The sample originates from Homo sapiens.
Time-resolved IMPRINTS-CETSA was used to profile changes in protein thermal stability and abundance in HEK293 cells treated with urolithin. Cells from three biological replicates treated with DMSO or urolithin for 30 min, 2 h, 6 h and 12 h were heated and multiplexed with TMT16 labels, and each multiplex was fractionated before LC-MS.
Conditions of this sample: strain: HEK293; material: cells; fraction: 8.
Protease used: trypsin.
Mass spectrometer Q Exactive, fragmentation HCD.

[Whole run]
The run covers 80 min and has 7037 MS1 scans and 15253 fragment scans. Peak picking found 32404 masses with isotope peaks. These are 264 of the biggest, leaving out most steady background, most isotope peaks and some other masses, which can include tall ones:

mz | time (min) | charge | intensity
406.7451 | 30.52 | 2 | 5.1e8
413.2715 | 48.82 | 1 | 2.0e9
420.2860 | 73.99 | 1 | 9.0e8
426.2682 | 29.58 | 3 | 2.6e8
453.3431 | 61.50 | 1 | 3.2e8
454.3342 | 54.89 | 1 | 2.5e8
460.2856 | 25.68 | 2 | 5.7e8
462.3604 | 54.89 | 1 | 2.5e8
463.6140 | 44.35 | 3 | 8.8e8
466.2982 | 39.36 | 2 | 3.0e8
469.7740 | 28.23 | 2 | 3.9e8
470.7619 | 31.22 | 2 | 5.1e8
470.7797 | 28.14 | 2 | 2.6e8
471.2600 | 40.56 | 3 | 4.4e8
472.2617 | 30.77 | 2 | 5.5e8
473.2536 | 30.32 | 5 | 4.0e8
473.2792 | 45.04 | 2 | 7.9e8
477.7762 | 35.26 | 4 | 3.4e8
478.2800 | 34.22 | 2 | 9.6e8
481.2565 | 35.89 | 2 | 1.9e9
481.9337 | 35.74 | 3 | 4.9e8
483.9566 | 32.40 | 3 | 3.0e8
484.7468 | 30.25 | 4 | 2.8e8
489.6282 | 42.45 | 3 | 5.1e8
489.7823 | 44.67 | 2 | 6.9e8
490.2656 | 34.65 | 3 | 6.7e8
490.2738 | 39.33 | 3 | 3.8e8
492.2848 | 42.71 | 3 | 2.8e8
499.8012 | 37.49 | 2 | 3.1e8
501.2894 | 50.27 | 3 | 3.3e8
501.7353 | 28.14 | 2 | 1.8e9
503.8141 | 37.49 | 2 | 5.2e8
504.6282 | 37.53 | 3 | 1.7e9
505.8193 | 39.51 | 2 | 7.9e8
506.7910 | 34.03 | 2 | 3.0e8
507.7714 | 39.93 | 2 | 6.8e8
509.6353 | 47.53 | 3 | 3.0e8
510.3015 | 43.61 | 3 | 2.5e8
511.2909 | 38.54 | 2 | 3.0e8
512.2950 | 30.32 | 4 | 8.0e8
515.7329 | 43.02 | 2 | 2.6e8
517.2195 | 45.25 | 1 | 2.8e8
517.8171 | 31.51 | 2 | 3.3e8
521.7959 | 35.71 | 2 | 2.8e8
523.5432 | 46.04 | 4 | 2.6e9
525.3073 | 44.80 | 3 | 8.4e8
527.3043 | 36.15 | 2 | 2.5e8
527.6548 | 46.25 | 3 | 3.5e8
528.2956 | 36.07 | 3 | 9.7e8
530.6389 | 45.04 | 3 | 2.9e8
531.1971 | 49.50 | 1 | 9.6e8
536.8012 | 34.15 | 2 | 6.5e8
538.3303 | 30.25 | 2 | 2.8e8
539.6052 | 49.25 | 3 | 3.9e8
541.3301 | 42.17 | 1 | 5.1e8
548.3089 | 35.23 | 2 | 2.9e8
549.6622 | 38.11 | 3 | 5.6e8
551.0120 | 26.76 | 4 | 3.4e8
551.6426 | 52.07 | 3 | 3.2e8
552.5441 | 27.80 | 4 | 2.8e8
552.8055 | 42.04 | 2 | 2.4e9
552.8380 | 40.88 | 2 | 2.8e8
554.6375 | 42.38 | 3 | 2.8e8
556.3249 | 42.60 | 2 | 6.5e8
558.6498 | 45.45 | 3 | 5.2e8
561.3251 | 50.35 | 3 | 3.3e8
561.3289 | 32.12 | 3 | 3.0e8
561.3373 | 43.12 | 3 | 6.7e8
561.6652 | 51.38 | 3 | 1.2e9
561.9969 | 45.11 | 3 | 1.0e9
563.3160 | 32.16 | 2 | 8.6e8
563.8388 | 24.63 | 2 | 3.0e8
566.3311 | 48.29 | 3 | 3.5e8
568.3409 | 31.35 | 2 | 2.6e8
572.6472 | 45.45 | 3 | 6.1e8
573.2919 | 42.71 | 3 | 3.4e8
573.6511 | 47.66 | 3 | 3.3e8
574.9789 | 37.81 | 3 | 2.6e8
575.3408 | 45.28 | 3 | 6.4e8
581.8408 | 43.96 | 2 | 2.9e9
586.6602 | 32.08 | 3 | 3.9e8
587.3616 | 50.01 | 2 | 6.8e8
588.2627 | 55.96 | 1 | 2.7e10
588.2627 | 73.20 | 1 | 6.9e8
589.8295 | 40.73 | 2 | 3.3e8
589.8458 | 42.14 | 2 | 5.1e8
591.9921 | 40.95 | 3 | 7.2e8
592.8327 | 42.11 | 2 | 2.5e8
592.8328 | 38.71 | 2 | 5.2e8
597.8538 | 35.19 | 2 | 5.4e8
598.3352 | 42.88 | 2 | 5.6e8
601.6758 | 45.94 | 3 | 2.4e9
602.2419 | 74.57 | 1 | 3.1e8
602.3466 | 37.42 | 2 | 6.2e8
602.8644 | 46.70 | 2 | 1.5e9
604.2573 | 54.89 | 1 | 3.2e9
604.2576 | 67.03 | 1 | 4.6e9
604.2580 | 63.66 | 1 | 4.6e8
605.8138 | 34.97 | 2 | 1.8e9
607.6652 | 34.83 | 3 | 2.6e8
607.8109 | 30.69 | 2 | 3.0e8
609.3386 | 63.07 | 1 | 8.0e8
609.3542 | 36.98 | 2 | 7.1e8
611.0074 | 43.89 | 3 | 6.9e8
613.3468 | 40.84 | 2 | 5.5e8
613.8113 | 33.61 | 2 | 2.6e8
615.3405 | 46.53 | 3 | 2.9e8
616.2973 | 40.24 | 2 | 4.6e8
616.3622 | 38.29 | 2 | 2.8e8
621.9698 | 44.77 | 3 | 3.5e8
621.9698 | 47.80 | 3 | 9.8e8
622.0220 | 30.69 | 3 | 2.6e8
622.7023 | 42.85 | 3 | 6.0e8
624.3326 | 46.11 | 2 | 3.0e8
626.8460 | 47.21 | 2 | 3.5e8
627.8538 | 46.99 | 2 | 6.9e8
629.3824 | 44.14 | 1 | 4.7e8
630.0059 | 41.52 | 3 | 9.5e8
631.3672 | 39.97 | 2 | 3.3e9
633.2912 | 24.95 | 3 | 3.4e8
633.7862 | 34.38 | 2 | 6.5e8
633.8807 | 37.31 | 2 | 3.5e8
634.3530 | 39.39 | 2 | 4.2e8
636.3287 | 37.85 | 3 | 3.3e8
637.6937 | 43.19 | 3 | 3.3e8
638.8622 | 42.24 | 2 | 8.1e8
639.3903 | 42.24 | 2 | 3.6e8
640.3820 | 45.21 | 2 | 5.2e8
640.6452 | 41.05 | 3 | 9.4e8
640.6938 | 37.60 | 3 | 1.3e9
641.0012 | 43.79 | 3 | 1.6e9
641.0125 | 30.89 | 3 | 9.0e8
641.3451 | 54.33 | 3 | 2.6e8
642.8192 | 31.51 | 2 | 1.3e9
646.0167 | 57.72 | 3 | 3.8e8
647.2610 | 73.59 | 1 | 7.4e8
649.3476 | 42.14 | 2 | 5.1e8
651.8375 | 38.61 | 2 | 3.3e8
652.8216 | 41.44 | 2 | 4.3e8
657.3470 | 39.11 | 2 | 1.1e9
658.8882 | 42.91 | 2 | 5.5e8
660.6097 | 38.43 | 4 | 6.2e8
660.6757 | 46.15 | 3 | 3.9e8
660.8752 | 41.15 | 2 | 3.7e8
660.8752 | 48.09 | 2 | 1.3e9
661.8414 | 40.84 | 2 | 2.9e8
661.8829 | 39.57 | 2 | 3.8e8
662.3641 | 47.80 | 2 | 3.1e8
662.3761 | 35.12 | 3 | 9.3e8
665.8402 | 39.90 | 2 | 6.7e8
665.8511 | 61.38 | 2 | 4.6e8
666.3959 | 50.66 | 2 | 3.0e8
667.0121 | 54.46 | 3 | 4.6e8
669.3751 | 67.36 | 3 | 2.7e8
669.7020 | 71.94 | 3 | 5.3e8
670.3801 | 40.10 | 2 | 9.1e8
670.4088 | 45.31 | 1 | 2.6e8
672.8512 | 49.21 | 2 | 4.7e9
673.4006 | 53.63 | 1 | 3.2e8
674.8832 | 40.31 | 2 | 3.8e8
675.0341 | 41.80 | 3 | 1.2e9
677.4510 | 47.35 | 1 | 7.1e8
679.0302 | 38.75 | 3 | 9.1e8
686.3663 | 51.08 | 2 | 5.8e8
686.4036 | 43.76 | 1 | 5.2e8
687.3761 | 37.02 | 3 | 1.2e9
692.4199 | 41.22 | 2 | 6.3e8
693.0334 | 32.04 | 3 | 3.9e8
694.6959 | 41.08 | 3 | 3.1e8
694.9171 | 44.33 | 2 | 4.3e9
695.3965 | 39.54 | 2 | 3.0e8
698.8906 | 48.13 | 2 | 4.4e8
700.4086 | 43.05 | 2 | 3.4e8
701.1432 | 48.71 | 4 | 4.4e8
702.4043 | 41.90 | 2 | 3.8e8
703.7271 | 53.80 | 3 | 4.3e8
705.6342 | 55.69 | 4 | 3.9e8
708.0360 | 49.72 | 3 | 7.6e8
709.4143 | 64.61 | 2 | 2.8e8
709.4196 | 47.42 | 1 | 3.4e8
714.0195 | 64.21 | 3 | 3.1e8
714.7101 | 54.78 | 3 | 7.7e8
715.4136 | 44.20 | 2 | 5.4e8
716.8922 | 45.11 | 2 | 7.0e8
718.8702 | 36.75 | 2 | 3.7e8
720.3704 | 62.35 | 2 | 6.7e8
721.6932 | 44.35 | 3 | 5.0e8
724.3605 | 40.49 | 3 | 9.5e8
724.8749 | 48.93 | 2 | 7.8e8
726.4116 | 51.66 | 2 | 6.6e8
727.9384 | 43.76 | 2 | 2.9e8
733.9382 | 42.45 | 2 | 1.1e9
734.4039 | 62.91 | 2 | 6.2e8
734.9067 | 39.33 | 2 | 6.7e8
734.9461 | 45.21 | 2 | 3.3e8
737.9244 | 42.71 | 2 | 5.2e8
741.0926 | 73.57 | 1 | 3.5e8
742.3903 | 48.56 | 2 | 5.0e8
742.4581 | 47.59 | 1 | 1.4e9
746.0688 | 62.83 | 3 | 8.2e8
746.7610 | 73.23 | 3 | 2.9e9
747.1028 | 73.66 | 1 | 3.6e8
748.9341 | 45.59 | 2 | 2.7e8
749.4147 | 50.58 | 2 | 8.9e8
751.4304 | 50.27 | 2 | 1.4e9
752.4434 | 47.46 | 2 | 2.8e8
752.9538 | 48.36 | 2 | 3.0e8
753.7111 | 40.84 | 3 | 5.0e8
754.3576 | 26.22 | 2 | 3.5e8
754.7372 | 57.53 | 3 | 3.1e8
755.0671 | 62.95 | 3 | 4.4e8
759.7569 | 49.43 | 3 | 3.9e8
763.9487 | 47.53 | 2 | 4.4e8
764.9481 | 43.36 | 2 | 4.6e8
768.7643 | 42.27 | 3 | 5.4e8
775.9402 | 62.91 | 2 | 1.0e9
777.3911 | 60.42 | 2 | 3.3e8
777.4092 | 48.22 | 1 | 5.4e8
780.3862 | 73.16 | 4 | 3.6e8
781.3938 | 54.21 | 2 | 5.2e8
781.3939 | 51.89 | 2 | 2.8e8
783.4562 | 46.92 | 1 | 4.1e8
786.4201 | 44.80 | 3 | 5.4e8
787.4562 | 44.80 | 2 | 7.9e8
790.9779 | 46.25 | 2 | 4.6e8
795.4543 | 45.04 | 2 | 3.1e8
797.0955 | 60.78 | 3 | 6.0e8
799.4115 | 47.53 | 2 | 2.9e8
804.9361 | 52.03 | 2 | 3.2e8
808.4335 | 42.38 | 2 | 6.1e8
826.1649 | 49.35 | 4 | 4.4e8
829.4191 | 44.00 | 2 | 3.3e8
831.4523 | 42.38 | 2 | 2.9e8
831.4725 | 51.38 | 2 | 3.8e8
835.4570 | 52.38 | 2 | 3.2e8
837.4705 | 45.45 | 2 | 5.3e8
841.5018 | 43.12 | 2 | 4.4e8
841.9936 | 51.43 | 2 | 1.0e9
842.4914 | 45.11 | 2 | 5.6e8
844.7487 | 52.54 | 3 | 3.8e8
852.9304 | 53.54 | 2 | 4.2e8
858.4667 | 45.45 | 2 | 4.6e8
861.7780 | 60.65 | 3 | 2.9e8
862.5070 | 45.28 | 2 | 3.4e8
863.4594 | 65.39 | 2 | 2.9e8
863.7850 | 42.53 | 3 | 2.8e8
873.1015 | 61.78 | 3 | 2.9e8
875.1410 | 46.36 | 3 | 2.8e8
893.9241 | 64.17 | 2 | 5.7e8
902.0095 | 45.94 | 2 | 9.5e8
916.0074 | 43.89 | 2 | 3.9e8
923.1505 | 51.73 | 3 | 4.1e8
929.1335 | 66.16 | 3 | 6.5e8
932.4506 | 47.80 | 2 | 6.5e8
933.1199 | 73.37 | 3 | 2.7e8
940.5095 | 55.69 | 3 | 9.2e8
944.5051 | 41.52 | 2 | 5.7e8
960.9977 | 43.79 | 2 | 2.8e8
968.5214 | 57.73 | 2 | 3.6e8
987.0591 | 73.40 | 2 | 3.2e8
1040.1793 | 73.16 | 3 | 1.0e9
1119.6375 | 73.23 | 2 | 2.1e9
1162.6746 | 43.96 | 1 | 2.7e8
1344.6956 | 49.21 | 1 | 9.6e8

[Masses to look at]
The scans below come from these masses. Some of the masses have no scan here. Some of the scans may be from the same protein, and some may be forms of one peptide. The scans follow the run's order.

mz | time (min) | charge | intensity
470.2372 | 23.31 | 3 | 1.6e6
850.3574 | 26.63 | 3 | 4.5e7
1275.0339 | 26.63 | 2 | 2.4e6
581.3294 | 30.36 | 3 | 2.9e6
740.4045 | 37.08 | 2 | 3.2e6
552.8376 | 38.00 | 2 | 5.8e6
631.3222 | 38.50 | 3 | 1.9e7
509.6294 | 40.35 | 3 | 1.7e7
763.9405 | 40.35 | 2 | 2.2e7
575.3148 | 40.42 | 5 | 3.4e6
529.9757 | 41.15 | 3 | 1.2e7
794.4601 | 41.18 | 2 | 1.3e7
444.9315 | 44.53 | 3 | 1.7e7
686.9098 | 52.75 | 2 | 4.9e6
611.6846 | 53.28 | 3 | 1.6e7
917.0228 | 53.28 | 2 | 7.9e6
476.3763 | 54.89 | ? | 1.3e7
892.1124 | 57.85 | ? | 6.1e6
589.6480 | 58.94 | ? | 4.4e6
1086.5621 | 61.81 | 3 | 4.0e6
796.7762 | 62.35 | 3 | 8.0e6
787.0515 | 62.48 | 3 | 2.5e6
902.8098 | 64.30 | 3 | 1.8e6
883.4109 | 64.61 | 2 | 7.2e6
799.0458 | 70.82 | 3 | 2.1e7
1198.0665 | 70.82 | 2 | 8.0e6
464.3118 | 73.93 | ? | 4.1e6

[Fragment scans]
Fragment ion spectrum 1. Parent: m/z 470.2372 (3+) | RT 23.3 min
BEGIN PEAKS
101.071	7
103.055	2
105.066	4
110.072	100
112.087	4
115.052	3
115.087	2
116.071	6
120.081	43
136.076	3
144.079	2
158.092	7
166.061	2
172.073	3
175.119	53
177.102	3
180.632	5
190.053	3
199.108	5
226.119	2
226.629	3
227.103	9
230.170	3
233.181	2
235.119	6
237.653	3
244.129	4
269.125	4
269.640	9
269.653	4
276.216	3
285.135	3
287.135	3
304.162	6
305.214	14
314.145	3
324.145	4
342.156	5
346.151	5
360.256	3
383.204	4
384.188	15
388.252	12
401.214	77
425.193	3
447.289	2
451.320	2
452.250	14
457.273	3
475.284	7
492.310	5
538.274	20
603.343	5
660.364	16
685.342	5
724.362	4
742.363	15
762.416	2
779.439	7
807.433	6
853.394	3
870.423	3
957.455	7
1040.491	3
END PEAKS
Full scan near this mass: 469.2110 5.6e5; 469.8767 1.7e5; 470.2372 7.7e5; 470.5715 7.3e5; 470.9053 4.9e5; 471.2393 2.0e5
Peak assignments: 175.119 [y1 +R], 304.162 [y2 +E], 401.214 [y3 +P], 538.274 [y4 +H], 269.640 [y4++], 685.342 [y5 +F], 742.363 [y6 +G], 870.423 [y7 +Q], 957.455 [y8 +S], 452.250 [b1 +(+304.21)-M(+15.99)], 724.362 [b4 +SQG], 158.092 [y1-NH3], 287.135 [y2-NH3], 383.204 [y3-H2O], 384.188 [y3-NH3], 853.394 [y7-NH3], 475.284 [b2-CH4SO], 603.343 [b3-CH4SO], 660.364 [b4-CH4SO], 807.433 [b5-CH4SO], 199.108 [PE-CO internal], 227.103 [PE internal], 235.119 [HP internal], 285.135 [FH internal], 342.156 [GFH internal], 101.071 [imm(Q)], 110.072 [imm(H)], 112.087 [imm(R-NH3)], 120.081 [imm(F)], 305.214 [cleaved tag]
Top candidate: (+304.21)-M(+15.99)SQGFHPER (prob. 99%)

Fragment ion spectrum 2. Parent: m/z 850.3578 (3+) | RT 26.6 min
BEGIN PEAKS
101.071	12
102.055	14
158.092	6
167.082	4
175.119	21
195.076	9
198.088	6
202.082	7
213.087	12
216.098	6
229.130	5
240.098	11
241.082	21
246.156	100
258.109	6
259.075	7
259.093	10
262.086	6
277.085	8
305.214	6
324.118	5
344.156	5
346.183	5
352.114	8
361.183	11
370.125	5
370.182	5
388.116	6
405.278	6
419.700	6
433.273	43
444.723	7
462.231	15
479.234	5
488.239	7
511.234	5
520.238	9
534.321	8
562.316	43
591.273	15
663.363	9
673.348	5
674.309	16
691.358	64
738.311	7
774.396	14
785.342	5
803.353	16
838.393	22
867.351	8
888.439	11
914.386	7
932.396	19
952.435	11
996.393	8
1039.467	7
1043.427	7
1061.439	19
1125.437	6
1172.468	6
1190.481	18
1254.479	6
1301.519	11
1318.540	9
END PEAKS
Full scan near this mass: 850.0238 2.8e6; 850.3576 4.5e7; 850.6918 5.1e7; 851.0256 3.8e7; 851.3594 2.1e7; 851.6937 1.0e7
Peak assignments: 175.119 [y1 +R], 246.156 [y2 +A], 361.183 [y3 +D], 462.231 [y4 +T], 591.273 [y5 +E], 738.311 [y6 +M(+15.99)], 867.351 [y7 +E], 996.393 [y8 +E], 1125.437 [y9 +E], 1254.479 [y10 +E], 433.273 [b1 +(+304.21)-Q], 562.316 [b2 +E], 691.358 [b3 +E], 838.393 [b4 +M(+15.99)], 952.435 [b5 +N], 1039.467 [b6 +S], 158.092 [y1-NH3], 229.130 [y2-NH3], 344.156 [y3-NH3], 674.309 [y6-CH4SO], 803.353 [y7-CH4SO], 932.396 [y8-CH4SO], 1061.439 [y9-CH4SO], 1190.481 [y10-CH4SO], 1318.540 [y11-CH4SO], 673.348 [b3-H2O], 774.396 [b4-CH4SO], 888.439 [b5-CH4SO], 405.278 [a1], 534.321 [a2], 663.363 [a3], 198.088 [SQ-H2O internal], 202.082 [NS internal], 216.098 [SQ internal], 240.098 [QE-H2O internal], 241.082 [EE-H2O internal], 258.109 [QE internal], 259.075 [EM(+15.99)-H2O internal], 259.093 [EE internal], 262.086 [M(+15.99)N internal], 277.085 [EM(+15.99) internal], 101.071 [imm(Q)], 102.055 [imm(E)], 305.214 [cleaved tag]
Top candidate: (+304.21)-QEEM(+15.99)NSQQEEEEM(+15.99)ETDAR (prob. 99%)

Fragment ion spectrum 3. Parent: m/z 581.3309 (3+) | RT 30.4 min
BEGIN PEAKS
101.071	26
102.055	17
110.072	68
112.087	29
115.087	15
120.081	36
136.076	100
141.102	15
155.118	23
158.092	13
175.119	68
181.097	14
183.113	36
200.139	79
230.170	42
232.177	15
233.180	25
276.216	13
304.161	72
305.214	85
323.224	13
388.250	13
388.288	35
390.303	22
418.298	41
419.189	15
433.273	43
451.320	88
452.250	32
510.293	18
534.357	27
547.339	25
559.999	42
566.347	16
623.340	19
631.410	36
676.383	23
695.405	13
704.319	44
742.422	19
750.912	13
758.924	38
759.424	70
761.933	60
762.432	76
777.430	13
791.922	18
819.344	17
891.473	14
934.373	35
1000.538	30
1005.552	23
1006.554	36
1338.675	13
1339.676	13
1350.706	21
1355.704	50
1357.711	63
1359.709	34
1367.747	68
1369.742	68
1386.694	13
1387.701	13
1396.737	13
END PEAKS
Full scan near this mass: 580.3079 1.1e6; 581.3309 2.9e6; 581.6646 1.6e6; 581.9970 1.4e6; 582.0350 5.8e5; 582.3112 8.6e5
Peak assignments: 451.320 [y1 +K(+304.21)], 695.405 [y3 +PM(+15.99)], 418.298 [b1 +(+304.21)-I], 547.339 [b2 +E], 676.383 [b3 +E], 777.430 [b4 +T], 891.473 [b5 +N], 534.357 [y2-CH4SO], 631.410 [y3-CH4SO], 759.424 [b4-H2O], 390.303 [a1], 559.999 [prec-CH4SO+++], 102.055 [imm(E)], 112.087 [imm(R-NH3)], 305.214 [cleaved tag]
Top candidate: (+304.21)-IEETNRPM(+15.99)K(+304.21) (prob. 90%)

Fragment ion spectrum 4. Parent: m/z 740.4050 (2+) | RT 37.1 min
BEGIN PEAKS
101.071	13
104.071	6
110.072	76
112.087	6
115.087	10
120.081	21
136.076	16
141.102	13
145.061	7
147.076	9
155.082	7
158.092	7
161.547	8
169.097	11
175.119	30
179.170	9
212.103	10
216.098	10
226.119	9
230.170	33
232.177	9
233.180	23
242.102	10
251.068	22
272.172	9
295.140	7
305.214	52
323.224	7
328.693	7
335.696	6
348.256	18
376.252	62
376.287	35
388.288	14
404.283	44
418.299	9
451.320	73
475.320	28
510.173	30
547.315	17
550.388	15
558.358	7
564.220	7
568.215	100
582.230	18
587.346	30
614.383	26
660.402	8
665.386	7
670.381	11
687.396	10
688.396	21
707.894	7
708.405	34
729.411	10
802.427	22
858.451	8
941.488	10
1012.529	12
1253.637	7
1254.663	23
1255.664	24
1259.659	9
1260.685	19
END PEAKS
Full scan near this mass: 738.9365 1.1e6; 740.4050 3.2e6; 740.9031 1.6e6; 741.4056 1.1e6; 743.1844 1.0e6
Peak assignments: 451.320 [y1 +K(+304.21)], 614.383 [y2 +Y], 729.411 [y3 +D], 858.451 [y4 +E], 404.283 [b1 +(+304.21)-V], 475.320 [b2 +A], 941.488 [y5-CH4SO], 1012.529 [y6-CH4SO], 558.358 [b3-CH4SO], 687.396 [b4-CH4SO], 802.427 [b5-CH4SO], 376.287 [a1], 708.405 [prec-CH4SO++], 136.076 [imm(Y)], 305.214 [cleaved tag]
Top candidate: (+304.21)-VAM(+15.99)EDYK(+304.21) (prob. 99%)

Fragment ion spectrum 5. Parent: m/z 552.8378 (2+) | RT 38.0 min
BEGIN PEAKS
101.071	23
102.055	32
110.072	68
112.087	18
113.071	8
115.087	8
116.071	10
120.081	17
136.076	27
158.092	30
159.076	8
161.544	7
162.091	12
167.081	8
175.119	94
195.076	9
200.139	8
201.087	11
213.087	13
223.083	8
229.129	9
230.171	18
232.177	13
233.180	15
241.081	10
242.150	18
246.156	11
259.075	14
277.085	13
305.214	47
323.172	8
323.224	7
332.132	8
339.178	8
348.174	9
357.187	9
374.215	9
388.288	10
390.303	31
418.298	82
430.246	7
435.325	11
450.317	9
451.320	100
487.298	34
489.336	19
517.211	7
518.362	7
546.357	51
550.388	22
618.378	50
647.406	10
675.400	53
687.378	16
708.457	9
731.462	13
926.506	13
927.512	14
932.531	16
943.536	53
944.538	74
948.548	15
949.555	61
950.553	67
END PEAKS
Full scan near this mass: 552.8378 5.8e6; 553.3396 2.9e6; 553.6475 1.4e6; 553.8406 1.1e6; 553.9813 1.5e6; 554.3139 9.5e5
Peak assignments: 175.119 [y1 +R], 246.156 [y2 +A], 374.215 [y3 +Q], 487.298 [y4 +I], 687.378 [y6 +AE], 418.298 [b1 +(+304.21)-I], 489.336 [b2 +A], 618.378 [b3 +E], 731.462 [b4 +I], 158.092 [y1-NH3], 229.129 [y2-NH3], 357.187 [y3-NH3], 390.303 [a1], 101.071 [imm(Q)], 102.055 [imm(E)], 112.087 [imm(R-NH3)], 305.214 [cleaved tag]
Top candidate: (+304.21)-IAEIQAR (prob. 99%)

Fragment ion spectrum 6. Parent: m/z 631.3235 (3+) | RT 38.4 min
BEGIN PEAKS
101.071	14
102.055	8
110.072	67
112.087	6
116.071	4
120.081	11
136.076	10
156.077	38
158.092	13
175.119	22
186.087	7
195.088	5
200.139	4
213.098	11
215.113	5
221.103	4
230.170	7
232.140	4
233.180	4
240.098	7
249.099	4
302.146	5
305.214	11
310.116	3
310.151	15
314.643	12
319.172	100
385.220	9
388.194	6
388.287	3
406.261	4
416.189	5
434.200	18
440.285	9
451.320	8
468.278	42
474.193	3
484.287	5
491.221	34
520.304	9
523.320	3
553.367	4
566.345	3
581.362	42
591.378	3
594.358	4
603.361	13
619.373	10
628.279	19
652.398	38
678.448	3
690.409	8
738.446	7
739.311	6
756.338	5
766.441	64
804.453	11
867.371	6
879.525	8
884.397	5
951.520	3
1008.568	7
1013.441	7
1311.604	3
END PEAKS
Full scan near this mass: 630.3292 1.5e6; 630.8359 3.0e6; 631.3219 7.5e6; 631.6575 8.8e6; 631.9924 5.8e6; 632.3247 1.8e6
Peak assignments: 175.119 [y1 +R], 232.140 [y2 +G], 319.172 [y3 +S], 434.200 [y4 +N(+0.98)], 491.221 [y5 +G], 628.279 [y6 +H], 314.643 [y6++], 756.338 [y7 +Q], 884.397 [y8 +Q], 1013.441 [y9 +E], 1311.604 [y12 +ANI], 468.278 [b1 +(+304.21)-Y], 581.362 [b2 +L], 652.398 [b3 +A], 766.441 [b4 +N], 879.525 [b5 +I], 1008.568 [b6 +E], 158.092 [y1-NH3], 215.113 [y2-NH3], 302.146 [y3-NH3], 416.189 [y4-H2O], 474.193 [y5-NH3], 739.311 [y7-NH3], 867.371 [y8-NH3], 440.285 [a1], 553.367 [a2], 738.446 [a4], 186.087 [AN internal], 195.088 [HG internal], 310.116 [HGN(+0.98) internal], 101.071 [imm(Q)], 102.055 [imm(E)], 110.072 [imm(H)], 112.087 [imm(R-NH3)], 136.076 [imm(Y)], 305.214 [cleaved tag]
Top candidate: (+304.21)-YLANIEQQHGN(+0.98)SGR (prob. 99%)

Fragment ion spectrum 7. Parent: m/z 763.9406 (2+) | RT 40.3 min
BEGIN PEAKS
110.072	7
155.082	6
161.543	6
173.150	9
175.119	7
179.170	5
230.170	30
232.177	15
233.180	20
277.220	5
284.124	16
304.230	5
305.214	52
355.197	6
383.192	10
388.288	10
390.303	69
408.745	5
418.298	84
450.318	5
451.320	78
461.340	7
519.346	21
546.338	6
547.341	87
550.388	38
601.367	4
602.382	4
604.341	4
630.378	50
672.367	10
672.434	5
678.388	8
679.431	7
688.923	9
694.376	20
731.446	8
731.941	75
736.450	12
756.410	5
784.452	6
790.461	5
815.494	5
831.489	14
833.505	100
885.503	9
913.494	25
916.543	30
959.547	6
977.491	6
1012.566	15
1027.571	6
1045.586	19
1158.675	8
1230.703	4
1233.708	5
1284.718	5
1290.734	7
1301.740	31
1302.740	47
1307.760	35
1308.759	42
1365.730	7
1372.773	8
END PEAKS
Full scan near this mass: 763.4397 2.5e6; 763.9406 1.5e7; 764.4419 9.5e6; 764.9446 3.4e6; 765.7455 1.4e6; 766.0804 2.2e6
Peak assignments: 451.320 [y1 +K(+304.21)], 550.388 [y2 +V], 679.431 [y3 +E], 736.450 [y4 +G], 833.505 [y5 +P], 418.298 [b1 +(+304.21)-I], 547.341 [b2 +E], 694.376 [b3 +M(+15.99)], 977.491 [b6 +PGE], 815.494 [y5-H2O], 408.745 [y5-NH3++], 916.543 [y6-CH4SO], 1045.586 [y7-CH4SO], 630.378 [b3-CH4SO], 784.452 [b5-CH4SO], 913.494 [b6-CH4SO], 1012.566 [b7-CH4SO], 390.303 [a1], 519.346 [a2], 731.941 [prec-CH4SO++], 155.082 [PG internal], 284.124 [PGE internal], 383.192 [PGEV internal], 305.214 [cleaved tag]
Top candidate: (+304.21)-IEM(+15.99)PGEVK(+304.21) (prob. 99%)

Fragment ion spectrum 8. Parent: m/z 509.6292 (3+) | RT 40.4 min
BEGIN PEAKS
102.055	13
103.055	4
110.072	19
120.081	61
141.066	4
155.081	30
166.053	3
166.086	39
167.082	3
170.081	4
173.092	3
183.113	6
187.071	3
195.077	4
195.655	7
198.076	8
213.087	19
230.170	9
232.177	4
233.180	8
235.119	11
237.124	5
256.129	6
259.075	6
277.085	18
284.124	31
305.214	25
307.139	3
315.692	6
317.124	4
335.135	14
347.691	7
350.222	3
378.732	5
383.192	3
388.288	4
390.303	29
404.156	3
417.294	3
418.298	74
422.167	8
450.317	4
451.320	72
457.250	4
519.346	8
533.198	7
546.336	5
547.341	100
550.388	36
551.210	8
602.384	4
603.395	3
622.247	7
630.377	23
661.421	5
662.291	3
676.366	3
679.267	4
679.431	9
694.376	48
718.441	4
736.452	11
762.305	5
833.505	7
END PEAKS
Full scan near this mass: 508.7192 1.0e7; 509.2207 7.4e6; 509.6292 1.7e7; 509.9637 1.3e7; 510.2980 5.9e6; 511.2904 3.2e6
The same neutral mass as scan 7, in a different charge state and at about the same time. Recurring here: that scan's b1, b2, b3, y1, y2, y3, y4 and y5.
Peak assignments: 451.320 [y1 +K(+304.21)], 550.388 [y2 +V], 679.431 [y3 +E], 736.452 [y4 +G], 833.505 [y5 +P], 418.298 [b1 +(+304.21)-I], 547.341 [b2 +E], 694.376 [b3 +M(+15.99)], 661.421 [y3-H2O], 718.441 [y4-H2O], 630.377 [b3-CH4SO], 676.366 [b3-H2O], 390.303 [a1], 519.346 [a2], 155.081 [PG internal], 187.071 [GE internal], 259.075 [EM(+15.99)-H2O internal], 277.085 [EM(+15.99) internal], 284.124 [PGE internal], 383.192 [PGEV internal], 102.055 [imm(E)], 305.214 [cleaved tag]
Top candidate: (+304.21)-IEM(+15.99)PGEVK(+304.21) (prob. 99%)

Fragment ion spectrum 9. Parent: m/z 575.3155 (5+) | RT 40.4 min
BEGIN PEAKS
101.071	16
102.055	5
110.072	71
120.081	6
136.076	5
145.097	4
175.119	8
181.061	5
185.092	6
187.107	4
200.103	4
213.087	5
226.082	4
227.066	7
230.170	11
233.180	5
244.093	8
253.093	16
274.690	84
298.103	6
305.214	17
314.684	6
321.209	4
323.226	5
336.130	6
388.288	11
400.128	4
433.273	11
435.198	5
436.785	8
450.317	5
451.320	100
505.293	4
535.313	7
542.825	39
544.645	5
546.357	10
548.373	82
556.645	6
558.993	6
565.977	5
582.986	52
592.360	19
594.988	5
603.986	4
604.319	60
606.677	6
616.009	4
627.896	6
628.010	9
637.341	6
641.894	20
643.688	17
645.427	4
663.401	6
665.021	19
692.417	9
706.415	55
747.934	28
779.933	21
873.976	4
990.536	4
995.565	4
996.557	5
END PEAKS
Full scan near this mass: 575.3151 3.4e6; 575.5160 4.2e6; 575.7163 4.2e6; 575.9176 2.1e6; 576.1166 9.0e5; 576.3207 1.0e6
Peak assignments: 451.320 [y1 +K(+304.21)], 548.373 [y2 +P], 274.690 [y2++], 663.401 [y3 +D], 433.273 [b1 +(+304.21)-Q], 546.357 [b2 +L], 645.427 [b3 +V], 436.785 [b5++ +AR], 542.825 [b7++ +PD], 592.360 [b8++ +V], 641.894 [b9++ +V], 706.415 [b10++ +E], 779.933 [b11++ +M(+15.99)], 565.977 [b12+++ +H], 604.319 [b13+++ +D], 637.341 [b14+++ +V], 185.092 [PD-CO internal], 200.103 [AQ internal], 213.087 [PD internal], 244.093 [QD internal], 253.093 [HD internal], 400.128 [M(+15.99)HD internal], 101.071 [imm(Q)], 102.055 [imm(E)], 110.072 [imm(H)], 305.214 [cleaved tag]
Top candidate: (+304.21)-QLVARPDVVEM(+15.99)HDVTAQDPK(+304.21) (prob. 99%)

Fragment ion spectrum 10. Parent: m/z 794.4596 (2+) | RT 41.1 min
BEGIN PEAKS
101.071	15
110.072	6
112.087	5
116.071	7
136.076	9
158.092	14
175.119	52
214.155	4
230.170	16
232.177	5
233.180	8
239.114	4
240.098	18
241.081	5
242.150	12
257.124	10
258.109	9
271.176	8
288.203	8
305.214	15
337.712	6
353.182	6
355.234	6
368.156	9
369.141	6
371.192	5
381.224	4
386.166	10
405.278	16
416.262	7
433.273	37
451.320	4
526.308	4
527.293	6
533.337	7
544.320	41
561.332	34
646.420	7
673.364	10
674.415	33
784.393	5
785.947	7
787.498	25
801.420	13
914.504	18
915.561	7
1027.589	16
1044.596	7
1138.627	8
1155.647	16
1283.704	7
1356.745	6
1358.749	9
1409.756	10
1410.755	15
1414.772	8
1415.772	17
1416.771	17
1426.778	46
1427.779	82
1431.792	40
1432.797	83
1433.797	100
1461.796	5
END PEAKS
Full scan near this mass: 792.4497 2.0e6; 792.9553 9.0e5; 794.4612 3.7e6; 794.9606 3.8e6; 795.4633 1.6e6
Peak assignments: 175.119 [y1 +R], 288.203 [y2 +L], 416.262 [y3 +Q], 544.320 [y4 +Q], 673.364 [y5 +E], 801.420 [y6 +Q], 914.504 [y7 +L], 1027.589 [y8 +L], 1155.647 [y9 +Q], 433.273 [b1 +(+304.21)-Q], 561.332 [b2 +Q], 674.415 [b3 +L], 787.498 [b4 +L], 915.561 [b5 +Q], 1044.596 [b6 +E], 158.092 [y1-NH3], 271.176 [y2-NH3], 526.308 [y4-H2O], 527.293 [y4-NH3], 784.393 [y6-NH3], 1138.627 [y9-NH3], 405.278 [a1], 533.337 [a2], 646.420 [a3], 785.947 [prec-NH3++], 353.182 [LQE-H2O internal], 355.234 [QLL internal], 368.156 [QEQ-H2O internal], 371.192 [LQE internal], 386.166 [QEQ internal], 101.071 [imm(Q)], 112.087 [imm(R-NH3)], 305.214 [cleaved tag]
Top candidate: (+304.21)-QQLLQEQQLR (prob. 99%)

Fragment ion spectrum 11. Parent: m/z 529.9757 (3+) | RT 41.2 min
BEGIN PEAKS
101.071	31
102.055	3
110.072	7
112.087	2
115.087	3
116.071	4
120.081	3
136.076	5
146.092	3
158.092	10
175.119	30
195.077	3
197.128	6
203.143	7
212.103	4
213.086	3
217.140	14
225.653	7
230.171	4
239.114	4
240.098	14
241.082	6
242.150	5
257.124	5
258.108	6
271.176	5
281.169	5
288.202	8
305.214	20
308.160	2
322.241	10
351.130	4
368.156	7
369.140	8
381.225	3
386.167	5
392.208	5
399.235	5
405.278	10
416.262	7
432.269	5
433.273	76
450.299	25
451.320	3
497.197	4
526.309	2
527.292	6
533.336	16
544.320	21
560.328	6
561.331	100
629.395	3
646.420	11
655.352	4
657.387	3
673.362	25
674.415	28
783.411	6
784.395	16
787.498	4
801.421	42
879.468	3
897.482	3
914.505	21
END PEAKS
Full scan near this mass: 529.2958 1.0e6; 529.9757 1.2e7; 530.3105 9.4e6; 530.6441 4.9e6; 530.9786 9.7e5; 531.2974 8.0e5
Same neutral mass as scan 10, at another charge and at about the same time. Recurring here: that scan's b4, y1, y2, y3, y4, y5, y6 and y7.
Peak assignments: 175.119 [y1 +R], 288.202 [y2 +L], 416.262 [y3 +Q], 544.320 [y4 +Q], 673.362 [y5 +E], 801.421 [y6 +Q], 914.505 [y7 +L], 433.273 [b1 +(+304.21)-Q], 561.331 [b2 +Q], 674.415 [b3 +L], 787.498 [b4 +L], 158.092 [y1-NH3], 271.176 [y2-NH3], 399.235 [y3-NH3], 526.309 [y4-H2O], 527.292 [y4-NH3], 655.352 [y5-H2O], 783.411 [y6-H2O], 784.395 [y6-NH3], 392.208 [y6-H2O++], 897.482 [y7-NH3], 657.387 [b3-NH3], 405.278 [a1], 533.336 [a2], 646.420 [a3], 240.098 [QE-H2O internal], 242.150 [QL internal], 257.124 [QQ internal], 258.108 [QE internal], 368.156 [QEQ-H2O internal], 386.167 [QEQ internal], 101.071 [imm(Q)], 102.055 [imm(E)], 112.087 [imm(R-NH3)], 305.214 [cleaved tag]
Top candidate: (+304.21)-QQLLQEQQLR (prob. 99%)

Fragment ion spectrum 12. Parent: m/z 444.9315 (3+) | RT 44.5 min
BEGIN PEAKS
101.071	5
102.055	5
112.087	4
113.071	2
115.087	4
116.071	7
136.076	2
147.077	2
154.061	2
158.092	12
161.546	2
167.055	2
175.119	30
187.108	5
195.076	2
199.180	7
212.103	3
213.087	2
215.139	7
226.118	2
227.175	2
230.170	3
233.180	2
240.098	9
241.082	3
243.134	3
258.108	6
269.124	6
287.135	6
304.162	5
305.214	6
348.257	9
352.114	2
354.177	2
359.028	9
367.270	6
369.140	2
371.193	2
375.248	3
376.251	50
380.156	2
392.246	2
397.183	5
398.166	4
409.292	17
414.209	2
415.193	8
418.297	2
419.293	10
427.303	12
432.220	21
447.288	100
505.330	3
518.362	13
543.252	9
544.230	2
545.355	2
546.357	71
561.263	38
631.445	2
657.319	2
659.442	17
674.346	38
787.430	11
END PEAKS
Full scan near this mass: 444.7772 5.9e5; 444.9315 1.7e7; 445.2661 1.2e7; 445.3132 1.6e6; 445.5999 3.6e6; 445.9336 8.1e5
Peak assignments: 175.119 [y1 +R], 304.162 [y2 +E], 432.220 [y3 +Q], 561.263 [y4 +E], 674.346 [y5 +L], 787.430 [y6 +L], 376.251 [b1 +(+304.21)-A], 447.288 [b2 +A], 546.357 [b3 +V], 659.442 [b4 +L], 158.092 [y1-NH3], 287.135 [y2-NH3], 414.209 [y3-H2O], 415.193 [y3-NH3], 543.252 [y4-H2O], 657.319 [y5-NH3], 348.257 [a1], 419.293 [a2], 518.362 [a3], 631.445 [a4], 199.180 [LL-CO internal], 215.139 [LE-CO internal], 227.175 [LL internal], 240.098 [EQ-H2O internal], 243.134 [LE internal], 258.108 [EQ internal], 371.193 [LEQ internal], 101.071 [imm(Q)], 102.055 [imm(E)], 112.087 [imm(R-NH3)], 305.214 [cleaved tag]
Top candidate: (+304.21)-AAVLLEQER (prob. 99%)

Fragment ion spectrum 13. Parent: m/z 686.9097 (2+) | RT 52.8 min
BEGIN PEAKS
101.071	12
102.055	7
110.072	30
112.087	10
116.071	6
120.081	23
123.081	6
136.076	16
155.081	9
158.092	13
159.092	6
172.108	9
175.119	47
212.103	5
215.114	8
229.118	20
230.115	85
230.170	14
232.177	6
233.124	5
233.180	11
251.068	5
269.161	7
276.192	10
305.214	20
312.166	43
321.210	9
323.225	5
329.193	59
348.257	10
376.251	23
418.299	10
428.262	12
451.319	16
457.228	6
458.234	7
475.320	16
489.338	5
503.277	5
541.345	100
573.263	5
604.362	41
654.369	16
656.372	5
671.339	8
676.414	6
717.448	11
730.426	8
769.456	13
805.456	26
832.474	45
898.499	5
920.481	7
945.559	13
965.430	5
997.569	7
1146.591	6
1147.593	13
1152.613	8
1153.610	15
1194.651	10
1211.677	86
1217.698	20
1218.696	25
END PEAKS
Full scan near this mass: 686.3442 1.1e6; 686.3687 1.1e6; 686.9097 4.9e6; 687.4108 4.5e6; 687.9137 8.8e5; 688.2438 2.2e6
Peak assignments: 175.119 [y1 +R], 329.193 [y3 +PG], 428.262 [y4 +V], 541.345 [y5 +L], 656.372 [y6 +D], 769.456 [y7 +L], 898.499 [y8 +E], 997.569 [y9 +V], 376.251 [b1 +(+304.21)-A], 475.320 [b2 +V], 604.362 [b3 +E], 717.448 [b4 +L], 832.474 [b5 +D], 945.559 [b6 +L], 158.092 [y1-NH3], 215.114 [y2-NH3], 312.166 [y3-NH3], 348.257 [a1], 155.081 [PG internal], 229.118 [VE internal], 457.228 [VELD internal], 102.055 [imm(E)], 112.087 [imm(R-NH3)], 305.214 [cleaved tag]
Top candidate: (+304.21)-AVELDLVPGR (prob. 99%)

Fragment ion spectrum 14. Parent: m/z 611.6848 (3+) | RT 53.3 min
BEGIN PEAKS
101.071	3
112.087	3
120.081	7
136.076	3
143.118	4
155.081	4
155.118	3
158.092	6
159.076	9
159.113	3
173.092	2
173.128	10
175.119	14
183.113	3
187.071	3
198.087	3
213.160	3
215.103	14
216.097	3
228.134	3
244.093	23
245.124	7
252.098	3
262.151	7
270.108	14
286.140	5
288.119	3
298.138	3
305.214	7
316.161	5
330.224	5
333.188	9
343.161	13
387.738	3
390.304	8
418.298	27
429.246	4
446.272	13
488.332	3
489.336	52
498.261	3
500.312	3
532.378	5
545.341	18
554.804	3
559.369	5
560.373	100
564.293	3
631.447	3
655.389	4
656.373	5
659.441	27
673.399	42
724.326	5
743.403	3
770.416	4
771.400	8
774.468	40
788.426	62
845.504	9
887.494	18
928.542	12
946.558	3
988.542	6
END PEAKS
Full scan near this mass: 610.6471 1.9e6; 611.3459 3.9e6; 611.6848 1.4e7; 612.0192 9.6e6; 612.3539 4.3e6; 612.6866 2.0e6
Peak assignments: 175.119 [y1 +R], 262.151 [y2 +S], 333.188 [y3 +A], 446.272 [y4 +L], 545.341 [y5 +V], 673.399 [y6 +Q], 788.426 [y7 +N(+0.98)], 887.494 [y8 +V], 988.542 [y9 +T], 418.298 [b1 +(+304.21)-L], 489.336 [b2 +A], 560.373 [b3 +A], 659.441 [b4 +V], 774.468 [b5 +D], 845.504 [b6 +A], 946.558 [b7 +T], 158.092 [y1-NH3], 245.124 [y2-NH3], 316.161 [y3-NH3], 429.246 [y4-NH3], 655.389 [y6-H2O], 656.373 [y6-NH3], 770.416 [y7-H2O], 771.400 [y7-NH3], 928.542 [b7-H2O], 390.304 [a1], 532.378 [a3], 631.447 [a4], 155.081 [AT-H2O internal], 159.076 [AS internal], 173.092 [AT internal], 187.071 [DA internal], 213.160 [VL internal], 215.103 [VD internal], 216.097 [N(+0.98)Q-CO internal], 228.134 [QV internal], 244.093 [N(+0.98)Q internal], 270.108 [DAT-H2O internal], 286.140 [AVD internal], 288.119 [DAT internal], 343.161 [VN(+0.98)Q internal], 101.071 [imm(Q)], 112.087 [imm(R-NH3)], 305.214 [cleaved tag]
Top candidate: (+304.21)-LAAVDATVN(+0.98)QVLASR (prob. 99%)

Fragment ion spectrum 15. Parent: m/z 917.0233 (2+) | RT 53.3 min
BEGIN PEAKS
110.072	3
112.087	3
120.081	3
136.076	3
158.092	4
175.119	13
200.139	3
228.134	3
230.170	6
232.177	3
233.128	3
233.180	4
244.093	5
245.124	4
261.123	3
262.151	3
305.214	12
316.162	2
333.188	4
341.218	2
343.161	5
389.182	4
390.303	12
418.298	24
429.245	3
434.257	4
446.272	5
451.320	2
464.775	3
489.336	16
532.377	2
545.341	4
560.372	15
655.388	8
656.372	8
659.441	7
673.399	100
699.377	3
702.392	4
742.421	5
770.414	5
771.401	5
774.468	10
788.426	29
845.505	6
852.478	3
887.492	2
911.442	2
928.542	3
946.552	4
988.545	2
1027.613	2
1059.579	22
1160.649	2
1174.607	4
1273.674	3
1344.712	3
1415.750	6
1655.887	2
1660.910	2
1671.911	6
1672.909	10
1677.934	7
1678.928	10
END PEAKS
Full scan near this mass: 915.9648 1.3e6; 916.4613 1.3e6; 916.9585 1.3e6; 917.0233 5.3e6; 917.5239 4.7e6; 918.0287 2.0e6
The same neutral mass as scan 14, in a different charge state and at about the same time. Recurring here: scan 14's y2, y3, y4, y5, y6, y7, y8 and y9.
Peak assignments: 175.119 [y1 +R], 262.151 [y2 +S], 333.188 [y3 +A], 446.272 [y4 +L], 545.341 [y5 +V], 673.399 [y6 +Q], 788.426 [y7 +N(+0.98)], 887.492 [y8 +V], 988.545 [y9 +T], 1059.579 [y10 +A], 1174.607 [y11 +D], 1273.674 [y12 +V], 1344.712 [y13 +A], 1415.750 [y14 +A], 418.298 [b1 +(+304.21)-L], 489.336 [b2 +A], 560.372 [b3 +A], 659.441 [b4 +V], 774.468 [b5 +D], 845.505 [b6 +A], 946.552 [b7 +T], 1160.649 [b9 +VN(+0.98)], 158.092 [y1-NH3], 245.124 [y2-NH3], 316.162 [y3-NH3], 429.245 [y4-NH3], 655.388 [y6-H2O], 656.372 [y6-NH3], 770.414 [y7-H2O], 771.401 [y7-NH3], 699.377 [y14-H2O++], 928.542 [b7-H2O], 1027.613 [b8-H2O], 390.303 [a1], 532.377 [a3], 200.139 [QV-CO internal], 228.134 [QV internal], 244.093 [N(+0.98)Q internal], 341.218 [QVL internal], 343.161 [VN(+0.98)Q internal], 112.087 [imm(R-NH3)], 305.214 [cleaved tag]
Top candidate: (+304.21)-LAAVDATVN(+0.98)QVLASR (prob. 99%)

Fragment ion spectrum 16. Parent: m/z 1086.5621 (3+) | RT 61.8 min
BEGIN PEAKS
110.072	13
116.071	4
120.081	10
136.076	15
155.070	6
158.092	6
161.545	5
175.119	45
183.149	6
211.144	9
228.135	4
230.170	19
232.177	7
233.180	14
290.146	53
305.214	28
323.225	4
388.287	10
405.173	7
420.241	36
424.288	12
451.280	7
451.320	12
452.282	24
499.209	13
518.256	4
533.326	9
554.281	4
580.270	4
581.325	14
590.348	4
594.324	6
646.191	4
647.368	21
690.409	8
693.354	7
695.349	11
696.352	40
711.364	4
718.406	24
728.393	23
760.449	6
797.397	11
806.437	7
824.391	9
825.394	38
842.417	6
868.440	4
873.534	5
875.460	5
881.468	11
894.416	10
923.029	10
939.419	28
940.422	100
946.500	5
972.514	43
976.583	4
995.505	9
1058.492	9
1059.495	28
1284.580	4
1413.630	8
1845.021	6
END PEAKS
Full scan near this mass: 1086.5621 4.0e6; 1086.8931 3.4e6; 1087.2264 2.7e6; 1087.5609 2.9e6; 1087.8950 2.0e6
Peak assignments: 175.119 [y1 +R], 290.146 [y2 +D], 405.173 [y3 +D], 518.256 [y4 +I], 728.393 [y6 +PI], 875.460 [y7 +F], 972.514 [y8 +P], 923.029 [y13++], 420.241 [b1 +(+304.21)-D], 533.326 [b2 +I], 647.368 [b3 +N], 718.406 [b4 +A], 881.468 [b5 +Y], 995.505 [b6 +N], 1284.580 [b8 +C(+57.02)E], 1413.630 [b9 +E], 158.092 [y1-NH3], 711.364 [y6-NH3], 690.409 [a4], 554.281 [PIIDD internal], 760.449 [PTEK(+304.21) internal], 873.534 [PTEK(+304.21)L internal], 120.081 [imm(F)], 136.076 [imm(Y)], 305.214 [cleaved tag]
Top candidate: (+304.21)-DINAYNC(+57.02)EEPTEK(+304.21)LPFPIIDDR (prob. 99%)

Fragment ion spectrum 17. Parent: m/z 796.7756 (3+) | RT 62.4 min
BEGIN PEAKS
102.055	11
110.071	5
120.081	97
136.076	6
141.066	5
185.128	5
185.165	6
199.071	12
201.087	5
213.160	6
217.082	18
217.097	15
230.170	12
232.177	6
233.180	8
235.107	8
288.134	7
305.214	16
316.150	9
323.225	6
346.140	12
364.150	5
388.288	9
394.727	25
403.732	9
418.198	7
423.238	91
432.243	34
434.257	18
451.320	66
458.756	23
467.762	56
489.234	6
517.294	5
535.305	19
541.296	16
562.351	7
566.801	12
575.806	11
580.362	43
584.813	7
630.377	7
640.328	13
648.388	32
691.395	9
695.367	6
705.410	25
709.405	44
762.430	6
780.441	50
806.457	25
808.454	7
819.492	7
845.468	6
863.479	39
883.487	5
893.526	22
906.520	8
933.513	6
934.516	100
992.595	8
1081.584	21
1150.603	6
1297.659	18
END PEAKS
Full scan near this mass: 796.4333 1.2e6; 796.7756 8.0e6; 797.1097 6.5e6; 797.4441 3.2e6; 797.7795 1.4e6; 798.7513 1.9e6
Peak assignments: 451.320 [y1 +K(+304.21)], 580.362 [y2 +E], 709.405 [y3 +E], 780.441 [y4 +A], 893.526 [y5 +L], 992.595 [y6 +V], 434.257 [b1 +(+304.21)-E], 535.305 [b2 +T], 648.388 [b3 +L], 705.410 [b4 +G], 806.457 [b5 +T], 863.479 [b6 +G], 934.516 [b7 +A], 1081.584 [b8 +F], 1297.659 [b10 +SE], 562.351 [y2-H2O], 691.395 [y3-H2O], 762.430 [y4-H2O], 517.294 [b2-H2O], 630.377 [b3-H2O], 845.468 [b6-H2O], 1150.603 [b9-H2O], 906.520 [a7], 185.128 [LA internal], 185.165 [VL-CO internal], 199.071 [SE-H2O internal], 201.087 [AE internal], 213.160 [VL internal], 217.082 [SE internal], 217.097 [FS-H2O internal], 235.107 [FS internal], 316.150 [SEV internal], 346.140 [FSE-H2O internal], 364.150 [FSE internal], 102.055 [imm(E)], 120.081 [imm(F)], 305.214 [cleaved tag]
Top candidate: (+304.21)-ETLGTGAFSEVVLAEEK(+304.21) (prob. 99%)

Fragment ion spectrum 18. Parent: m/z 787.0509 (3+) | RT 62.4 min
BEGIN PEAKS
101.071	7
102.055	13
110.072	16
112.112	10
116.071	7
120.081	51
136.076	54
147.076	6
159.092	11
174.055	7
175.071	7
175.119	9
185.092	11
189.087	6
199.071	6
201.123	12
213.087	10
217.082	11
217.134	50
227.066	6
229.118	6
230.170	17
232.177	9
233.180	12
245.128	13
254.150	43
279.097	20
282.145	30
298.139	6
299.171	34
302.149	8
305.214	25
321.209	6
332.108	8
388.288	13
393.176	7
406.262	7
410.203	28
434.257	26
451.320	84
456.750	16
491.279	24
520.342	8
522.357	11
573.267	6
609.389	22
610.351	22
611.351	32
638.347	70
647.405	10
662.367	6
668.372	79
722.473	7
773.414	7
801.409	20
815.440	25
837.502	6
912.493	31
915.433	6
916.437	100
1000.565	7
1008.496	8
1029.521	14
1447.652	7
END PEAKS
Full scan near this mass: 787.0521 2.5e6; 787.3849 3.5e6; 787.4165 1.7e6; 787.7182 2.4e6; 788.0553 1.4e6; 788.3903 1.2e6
Peak assignments: 451.320 [y1 +K(+304.21)], 611.351 [y2 +C(+57.02)], 668.372 [y3 +G], 815.440 [y4 +F], 912.493 [y5 +P], 456.750 [y5++], 434.257 [b1 +(+304.21)-E], 491.279 [b2 +G], 638.347 [b3 +F], 801.409 [b4 +Y], 916.437 [b5 +D], 1029.521 [b6 +L], 1447.652 [b10], 406.262 [a1], 610.351 [a3], 773.414 [a4], 147.076 [SS-CO internal], 175.071 [SS internal], 185.092 [DP-CO internal], 189.087 [SE-CO internal], 199.071 [SE-H2O internal], 201.123 [LS internal], 213.087 [DP internal], 217.082 [SE internal], 217.134 [PF-CO internal], 229.118 [DL internal], 245.128 [PF internal], 279.097 [YD internal], 302.149 [PFG internal], 332.108 [SED internal], 102.055 [imm(E)], 120.081 [imm(F)], 136.076 [imm(Y)], 305.214 [cleaved tag]
Top candidate: (+304.21)-EGFYDLSSEDPFGC(+57.02)K(+304.21) (prob. 99%)

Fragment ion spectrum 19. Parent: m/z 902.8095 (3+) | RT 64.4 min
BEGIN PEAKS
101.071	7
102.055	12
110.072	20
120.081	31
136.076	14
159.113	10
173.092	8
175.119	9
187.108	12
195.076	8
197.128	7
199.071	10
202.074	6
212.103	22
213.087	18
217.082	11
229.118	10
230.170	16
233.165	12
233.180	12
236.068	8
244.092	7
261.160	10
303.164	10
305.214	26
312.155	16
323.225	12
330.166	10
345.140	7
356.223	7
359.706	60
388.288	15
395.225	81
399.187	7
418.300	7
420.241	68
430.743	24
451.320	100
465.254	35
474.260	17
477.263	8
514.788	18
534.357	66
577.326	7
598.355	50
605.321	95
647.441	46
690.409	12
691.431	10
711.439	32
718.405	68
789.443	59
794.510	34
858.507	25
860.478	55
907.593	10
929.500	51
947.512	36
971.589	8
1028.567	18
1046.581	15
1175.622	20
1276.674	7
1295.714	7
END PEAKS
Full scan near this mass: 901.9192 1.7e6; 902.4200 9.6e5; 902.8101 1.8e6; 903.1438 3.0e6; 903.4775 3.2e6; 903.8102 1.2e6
Peak assignments: 451.320 [y1 +K(+304.21)], 598.355 [y2 +M(+15.99)], 711.439 [y3 +L], 356.223 [y3++], 858.507 [y4 +F], 971.589 [y5 +L], 420.241 [b1 +(+304.21)-N(+0.98)], 477.263 [b2 +G], 605.321 [b3 +Q], 718.405 [b4 +L], 789.443 [b5 +A], 860.478 [b6 +A], 947.512 [b7 +S], 1046.581 [b8 +V], 1175.622 [b9 +E], 1276.674 [b10 +T], 534.357 [y2-CH4SO], 647.441 [y3-CH4SO], 794.510 [y4-CH4SO], 907.593 [y5-CH4SO], 1295.714 [y9-CH4SO], 929.500 [b7-H2O], 1028.567 [b8-H2O], 577.326 [a3], 690.409 [a4], 159.113 [SV-CO internal], 173.092 [TA internal], 187.108 [SV internal], 199.071 [SE-H2O internal], 217.082 [SE internal], 229.118 [VE internal], 233.165 [LF-CO internal], 244.092 [AGD internal], 261.160 [LF internal], 312.155 [VET-H2O internal], 330.166 [VET internal], 345.140 [TAGD internal], 101.071 [imm(Q)], 102.055 [imm(E)], 120.081 [imm(F)], 305.214 [cleaved tag]
Top candidate: (+304.21)-N(+0.98)GQLAASVETAGDSELFLM(+15.99)K(+304.21) (prob. 99%)

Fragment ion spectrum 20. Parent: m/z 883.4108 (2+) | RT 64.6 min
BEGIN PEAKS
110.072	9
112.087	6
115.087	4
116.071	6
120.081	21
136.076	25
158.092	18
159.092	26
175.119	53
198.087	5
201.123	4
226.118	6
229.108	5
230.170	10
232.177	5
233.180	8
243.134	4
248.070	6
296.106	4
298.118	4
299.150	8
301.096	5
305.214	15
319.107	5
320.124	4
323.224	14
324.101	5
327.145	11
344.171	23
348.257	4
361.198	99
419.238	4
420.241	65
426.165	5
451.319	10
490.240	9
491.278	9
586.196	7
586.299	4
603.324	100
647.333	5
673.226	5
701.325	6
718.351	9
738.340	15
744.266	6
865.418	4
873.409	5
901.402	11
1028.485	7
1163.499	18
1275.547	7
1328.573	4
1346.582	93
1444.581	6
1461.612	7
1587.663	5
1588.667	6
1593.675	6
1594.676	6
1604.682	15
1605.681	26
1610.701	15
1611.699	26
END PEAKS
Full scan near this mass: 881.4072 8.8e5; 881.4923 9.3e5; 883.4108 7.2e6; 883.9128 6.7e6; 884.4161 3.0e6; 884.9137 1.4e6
Peak assignments: 175.119 [y1 +R], 361.198 [y2 +W], 490.240 [y3 +E], 603.324 [y4 +I], 718.351 [y5 +D], 865.418 [y6 +F], 1028.485 [y7 +Y], 1275.547 [y9 +SC(+57.02)], 1346.582 [y10 +A], 420.241 [b1 +(+304.21)-N(+0.98)], 491.278 [b2 +A], 738.340 [b4 +SC(+57.02)], 901.402 [b5 +Y], 1163.499 [b7 +FD], 158.092 [y1-NH3], 344.171 [y2-NH3], 586.299 [y4-NH3], 701.325 [y5-NH3], 1328.573 [y10-H2O], 873.409 [a5], 243.134 [IE internal], 248.070 [SC(+57.02) internal], 296.106 [C(+57.02)Y-CO internal], 301.096 [ASC(+57.02)-H2O internal], 319.107 [ASC(+57.02) internal], 324.101 [C(+57.02)Y internal], 426.165 [YFD internal], 586.196 [C(+57.02)YFD internal], 112.087 [imm(R-NH3)], 120.081 [imm(F)], 136.076 [imm(Y)], 159.092 [imm(W)], 305.214 [cleaved tag]
Top candidate: (+304.21)-N(+0.98)ASC(+57.02)YFDIEWR (prob. 99%)

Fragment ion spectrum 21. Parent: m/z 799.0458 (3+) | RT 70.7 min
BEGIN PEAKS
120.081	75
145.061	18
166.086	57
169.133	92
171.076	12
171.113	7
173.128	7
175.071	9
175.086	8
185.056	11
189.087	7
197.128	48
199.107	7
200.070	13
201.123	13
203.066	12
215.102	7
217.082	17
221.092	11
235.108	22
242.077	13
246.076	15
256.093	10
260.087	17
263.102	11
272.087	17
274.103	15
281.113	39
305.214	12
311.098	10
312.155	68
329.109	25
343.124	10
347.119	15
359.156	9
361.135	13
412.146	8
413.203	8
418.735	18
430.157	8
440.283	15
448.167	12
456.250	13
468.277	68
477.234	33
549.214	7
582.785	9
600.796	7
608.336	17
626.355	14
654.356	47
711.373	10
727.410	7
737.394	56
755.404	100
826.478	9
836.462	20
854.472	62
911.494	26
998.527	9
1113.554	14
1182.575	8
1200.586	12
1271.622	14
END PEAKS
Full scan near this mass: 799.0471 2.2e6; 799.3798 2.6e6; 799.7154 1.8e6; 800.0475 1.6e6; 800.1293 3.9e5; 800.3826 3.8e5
Peak assignments: 166.086 [y1 +F], 281.113 [y2 +D], 477.234 [y4 +PV], 468.277 [b1 +(+304.21)-Y], 654.356 [b2 +W], 755.404 [b3 +T], 854.472 [b4 +V], 911.494 [b5 +G], 998.527 [b6 +S], 1113.554 [b7 +D], 1200.586 [b8 +S], 1271.622 [b9 +A], 263.102 [y2-H2O], 737.394 [b3-H2O], 836.462 [b4-H2O], 1182.575 [b8-H2O], 440.283 [a1], 626.355 [a2], 727.410 [a3], 826.478 [a4], 145.061 [GS internal], 169.133 [PV-CO internal], 171.076 [TS-H2O internal], 171.113 [AV internal], 173.128 [TV-CO internal], 175.071 [SS internal], 185.056 [SD-H2O internal], 189.087 [TS internal], 197.128 [PV internal], 199.107 [TP internal], 201.123 [TV internal], 203.066 [SD internal], 215.102 [VD internal], 217.082 [DT internal], 242.077 [GSD-H2O internal], 256.093 [DSA-H2O internal], 260.087 [GSD internal], 274.103 [DSA internal], 312.155 [PVD internal], 347.119 [GSDS internal], 359.156 [VGSD internal], 361.135 [SDSA internal], 413.203 [DTPV internal], 120.081 [imm(F)], 305.214 [cleaved tag]
Top candidate: (+304.21)-YWTVGSDSAVTSSGDTPVDF (prob. 99%)

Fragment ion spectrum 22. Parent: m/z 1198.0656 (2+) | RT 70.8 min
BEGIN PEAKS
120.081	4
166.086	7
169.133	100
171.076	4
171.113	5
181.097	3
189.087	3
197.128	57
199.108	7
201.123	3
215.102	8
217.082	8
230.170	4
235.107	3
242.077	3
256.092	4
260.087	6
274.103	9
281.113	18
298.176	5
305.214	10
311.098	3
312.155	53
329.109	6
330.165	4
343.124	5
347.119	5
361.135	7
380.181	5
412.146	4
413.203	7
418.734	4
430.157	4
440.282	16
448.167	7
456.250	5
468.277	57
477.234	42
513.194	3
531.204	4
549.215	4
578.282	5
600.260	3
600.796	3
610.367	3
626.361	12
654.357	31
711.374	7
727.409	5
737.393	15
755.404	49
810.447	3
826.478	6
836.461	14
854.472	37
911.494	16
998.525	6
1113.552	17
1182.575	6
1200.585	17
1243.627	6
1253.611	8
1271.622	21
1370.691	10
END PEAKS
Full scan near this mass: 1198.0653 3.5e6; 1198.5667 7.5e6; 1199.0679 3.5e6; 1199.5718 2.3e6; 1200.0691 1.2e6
Same neutral mass as scan 21, at another charge and at about the same time. Recurring here: scan 21's b5, b6, b7, b8, b9, y1, y2 and y4.
Peak assignments: 166.086 [y1 +F], 281.113 [y2 +D], 380.181 [y3 +V], 477.234 [y4 +P], 578.282 [y5 +T], 468.277 [b1 +(+304.21)-Y], 654.357 [b2 +W], 755.404 [b3 +T], 854.472 [b4 +V], 911.494 [b5 +G], 998.525 [b6 +S], 1113.552 [b7 +D], 1200.585 [b8 +S], 1271.622 [b9 +A], 1370.691 [b10 +V], 737.393 [b3-H2O], 836.461 [b4-H2O], 1182.575 [b8-H2O], 1253.611 [b9-H2O], 440.282 [a1], 626.361 [a2], 727.409 [a3], 826.478 [a4], 1243.627 [a9], 169.133 [PV-CO internal], 171.076 [TS-H2O internal], 171.113 [AV internal], 181.097 [TP-H2O internal], 189.087 [TS internal], 197.128 [PV internal], 199.108 [TP internal], 201.123 [TV internal], 215.102 [VD internal], 217.082 [DT internal], 242.077 [GSD-H2O internal], 256.092 [DSA-H2O internal], 260.087 [GSD internal], 274.103 [DSA internal], 298.176 [TPV internal], 312.155 [PVD internal], 347.119 [GSDS internal], 361.135 [SDSA internal], 413.203 [DTPV internal], 120.081 [imm(F)], 305.214 [cleaved tag]
Top candidate: (+304.21)-YWTVGSDSAVTSSGDTPVDF (prob. 99%)

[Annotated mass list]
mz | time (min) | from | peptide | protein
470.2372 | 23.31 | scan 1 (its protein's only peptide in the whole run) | (+304.21)-M(+15.99)SQGFHPER | EIF4G3 (rests on one peptide)
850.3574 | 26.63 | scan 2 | (+304.21)-QEEM(+15.99)NSQQEEEEM(+15.99)ETDAR | SF3B2
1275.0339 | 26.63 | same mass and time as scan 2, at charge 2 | (+304.21)-QEEM(+15.99)NSQQEEEEM(+15.99)ETDAR | SF3B2
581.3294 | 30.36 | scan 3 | (+304.21)-IEETNRPM(+15.99)K(+304.21) | TNIK
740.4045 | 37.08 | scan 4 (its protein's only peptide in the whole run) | (+304.21)-VAM(+15.99)EDYK(+304.21) | SUGP1 (rests on one peptide)
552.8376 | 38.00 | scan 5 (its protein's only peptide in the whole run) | (+304.21)-IAEIQAR | PTPRK (rests on one peptide)
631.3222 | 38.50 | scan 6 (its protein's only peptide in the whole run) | (+304.21)-YLANIEQQHGN(+0.98)SGR | NUP50 (rests on one peptide)
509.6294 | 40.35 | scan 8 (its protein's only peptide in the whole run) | (+304.21)-IEM(+15.99)PGEVK(+304.21) | ALDH1A2 (rests on one peptide)
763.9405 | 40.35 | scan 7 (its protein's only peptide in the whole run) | (+304.21)-IEM(+15.99)PGEVK(+304.21) | ALDH1A2 (rests on one peptide)
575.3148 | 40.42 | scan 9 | (+304.21)-QLVARPDVVEM(+15.99)HDVTAQDPK(+304.21) | SF3B2
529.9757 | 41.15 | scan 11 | (+304.21)-QQLLQEQQLR | a variant or close relative of TNIK
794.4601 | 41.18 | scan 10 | (+304.21)-QQLLQEQQLR | a variant or close relative of TNIK
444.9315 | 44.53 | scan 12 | (+304.21)-AAVLLEQER | SF3B2
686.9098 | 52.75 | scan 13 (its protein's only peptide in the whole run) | (+304.21)-AVELDLVPGR | GTF2B (rests on one peptide)
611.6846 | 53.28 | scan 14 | (+304.21)-LAAVDATVN(+0.98)QVLASR | PDIA6
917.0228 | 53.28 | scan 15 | (+304.21)-LAAVDATVN(+0.98)QVLASR | PDIA6
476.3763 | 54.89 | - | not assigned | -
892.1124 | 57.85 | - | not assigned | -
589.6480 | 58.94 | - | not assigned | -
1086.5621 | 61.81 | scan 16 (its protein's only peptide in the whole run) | (+304.21)-DINAYNC(+57.02)EEPTEK(+304.21)LPFPIIDDR | PRDX6 (rests on one peptide)
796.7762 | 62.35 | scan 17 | (+304.21)-ETLGTGAFSEVVLAEEK(+304.21) | CAMK1D
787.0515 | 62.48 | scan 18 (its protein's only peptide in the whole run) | (+304.21)-EGFYDLSSEDPFGC(+57.02)K(+304.21) | LAMB1 (rests on one peptide)
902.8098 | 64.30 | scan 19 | (+304.21)-N(+0.98)GQLAASVETAGDSELFLM(+15.99)K(+304.21) | FSCN1
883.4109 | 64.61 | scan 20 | (+304.21)-N(+0.98)ASC(+57.02)YFDIEWR | FSCN1
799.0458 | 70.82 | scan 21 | (+304.21)-YWTVGSDSAVTSSGDTPVDF | FSCN1
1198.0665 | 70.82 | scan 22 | (+304.21)-YWTVGSDSAVTSSGDTPVDF | FSCN1
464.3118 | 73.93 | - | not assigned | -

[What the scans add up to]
- Scans 2, 9 and 12: 3 peptides of Splicing factor 3B subunit 2 (SF3B2, Q13435). These scans cover residues 184-192, 284-301 and 467-486 of its 895 residues.
- Scans 3, 10 and 11: 2 peptides of TRAF2 and NCK-interacting protein kinase (TNIK, Q9UKE5) or of its close relatives.
- Scans 19, 20, 21 and 22: 3 peptides of Fascin (FSCN1, Q16658). These scans cover residues 331-341, 360-379 and 432-451 of its 493 residues.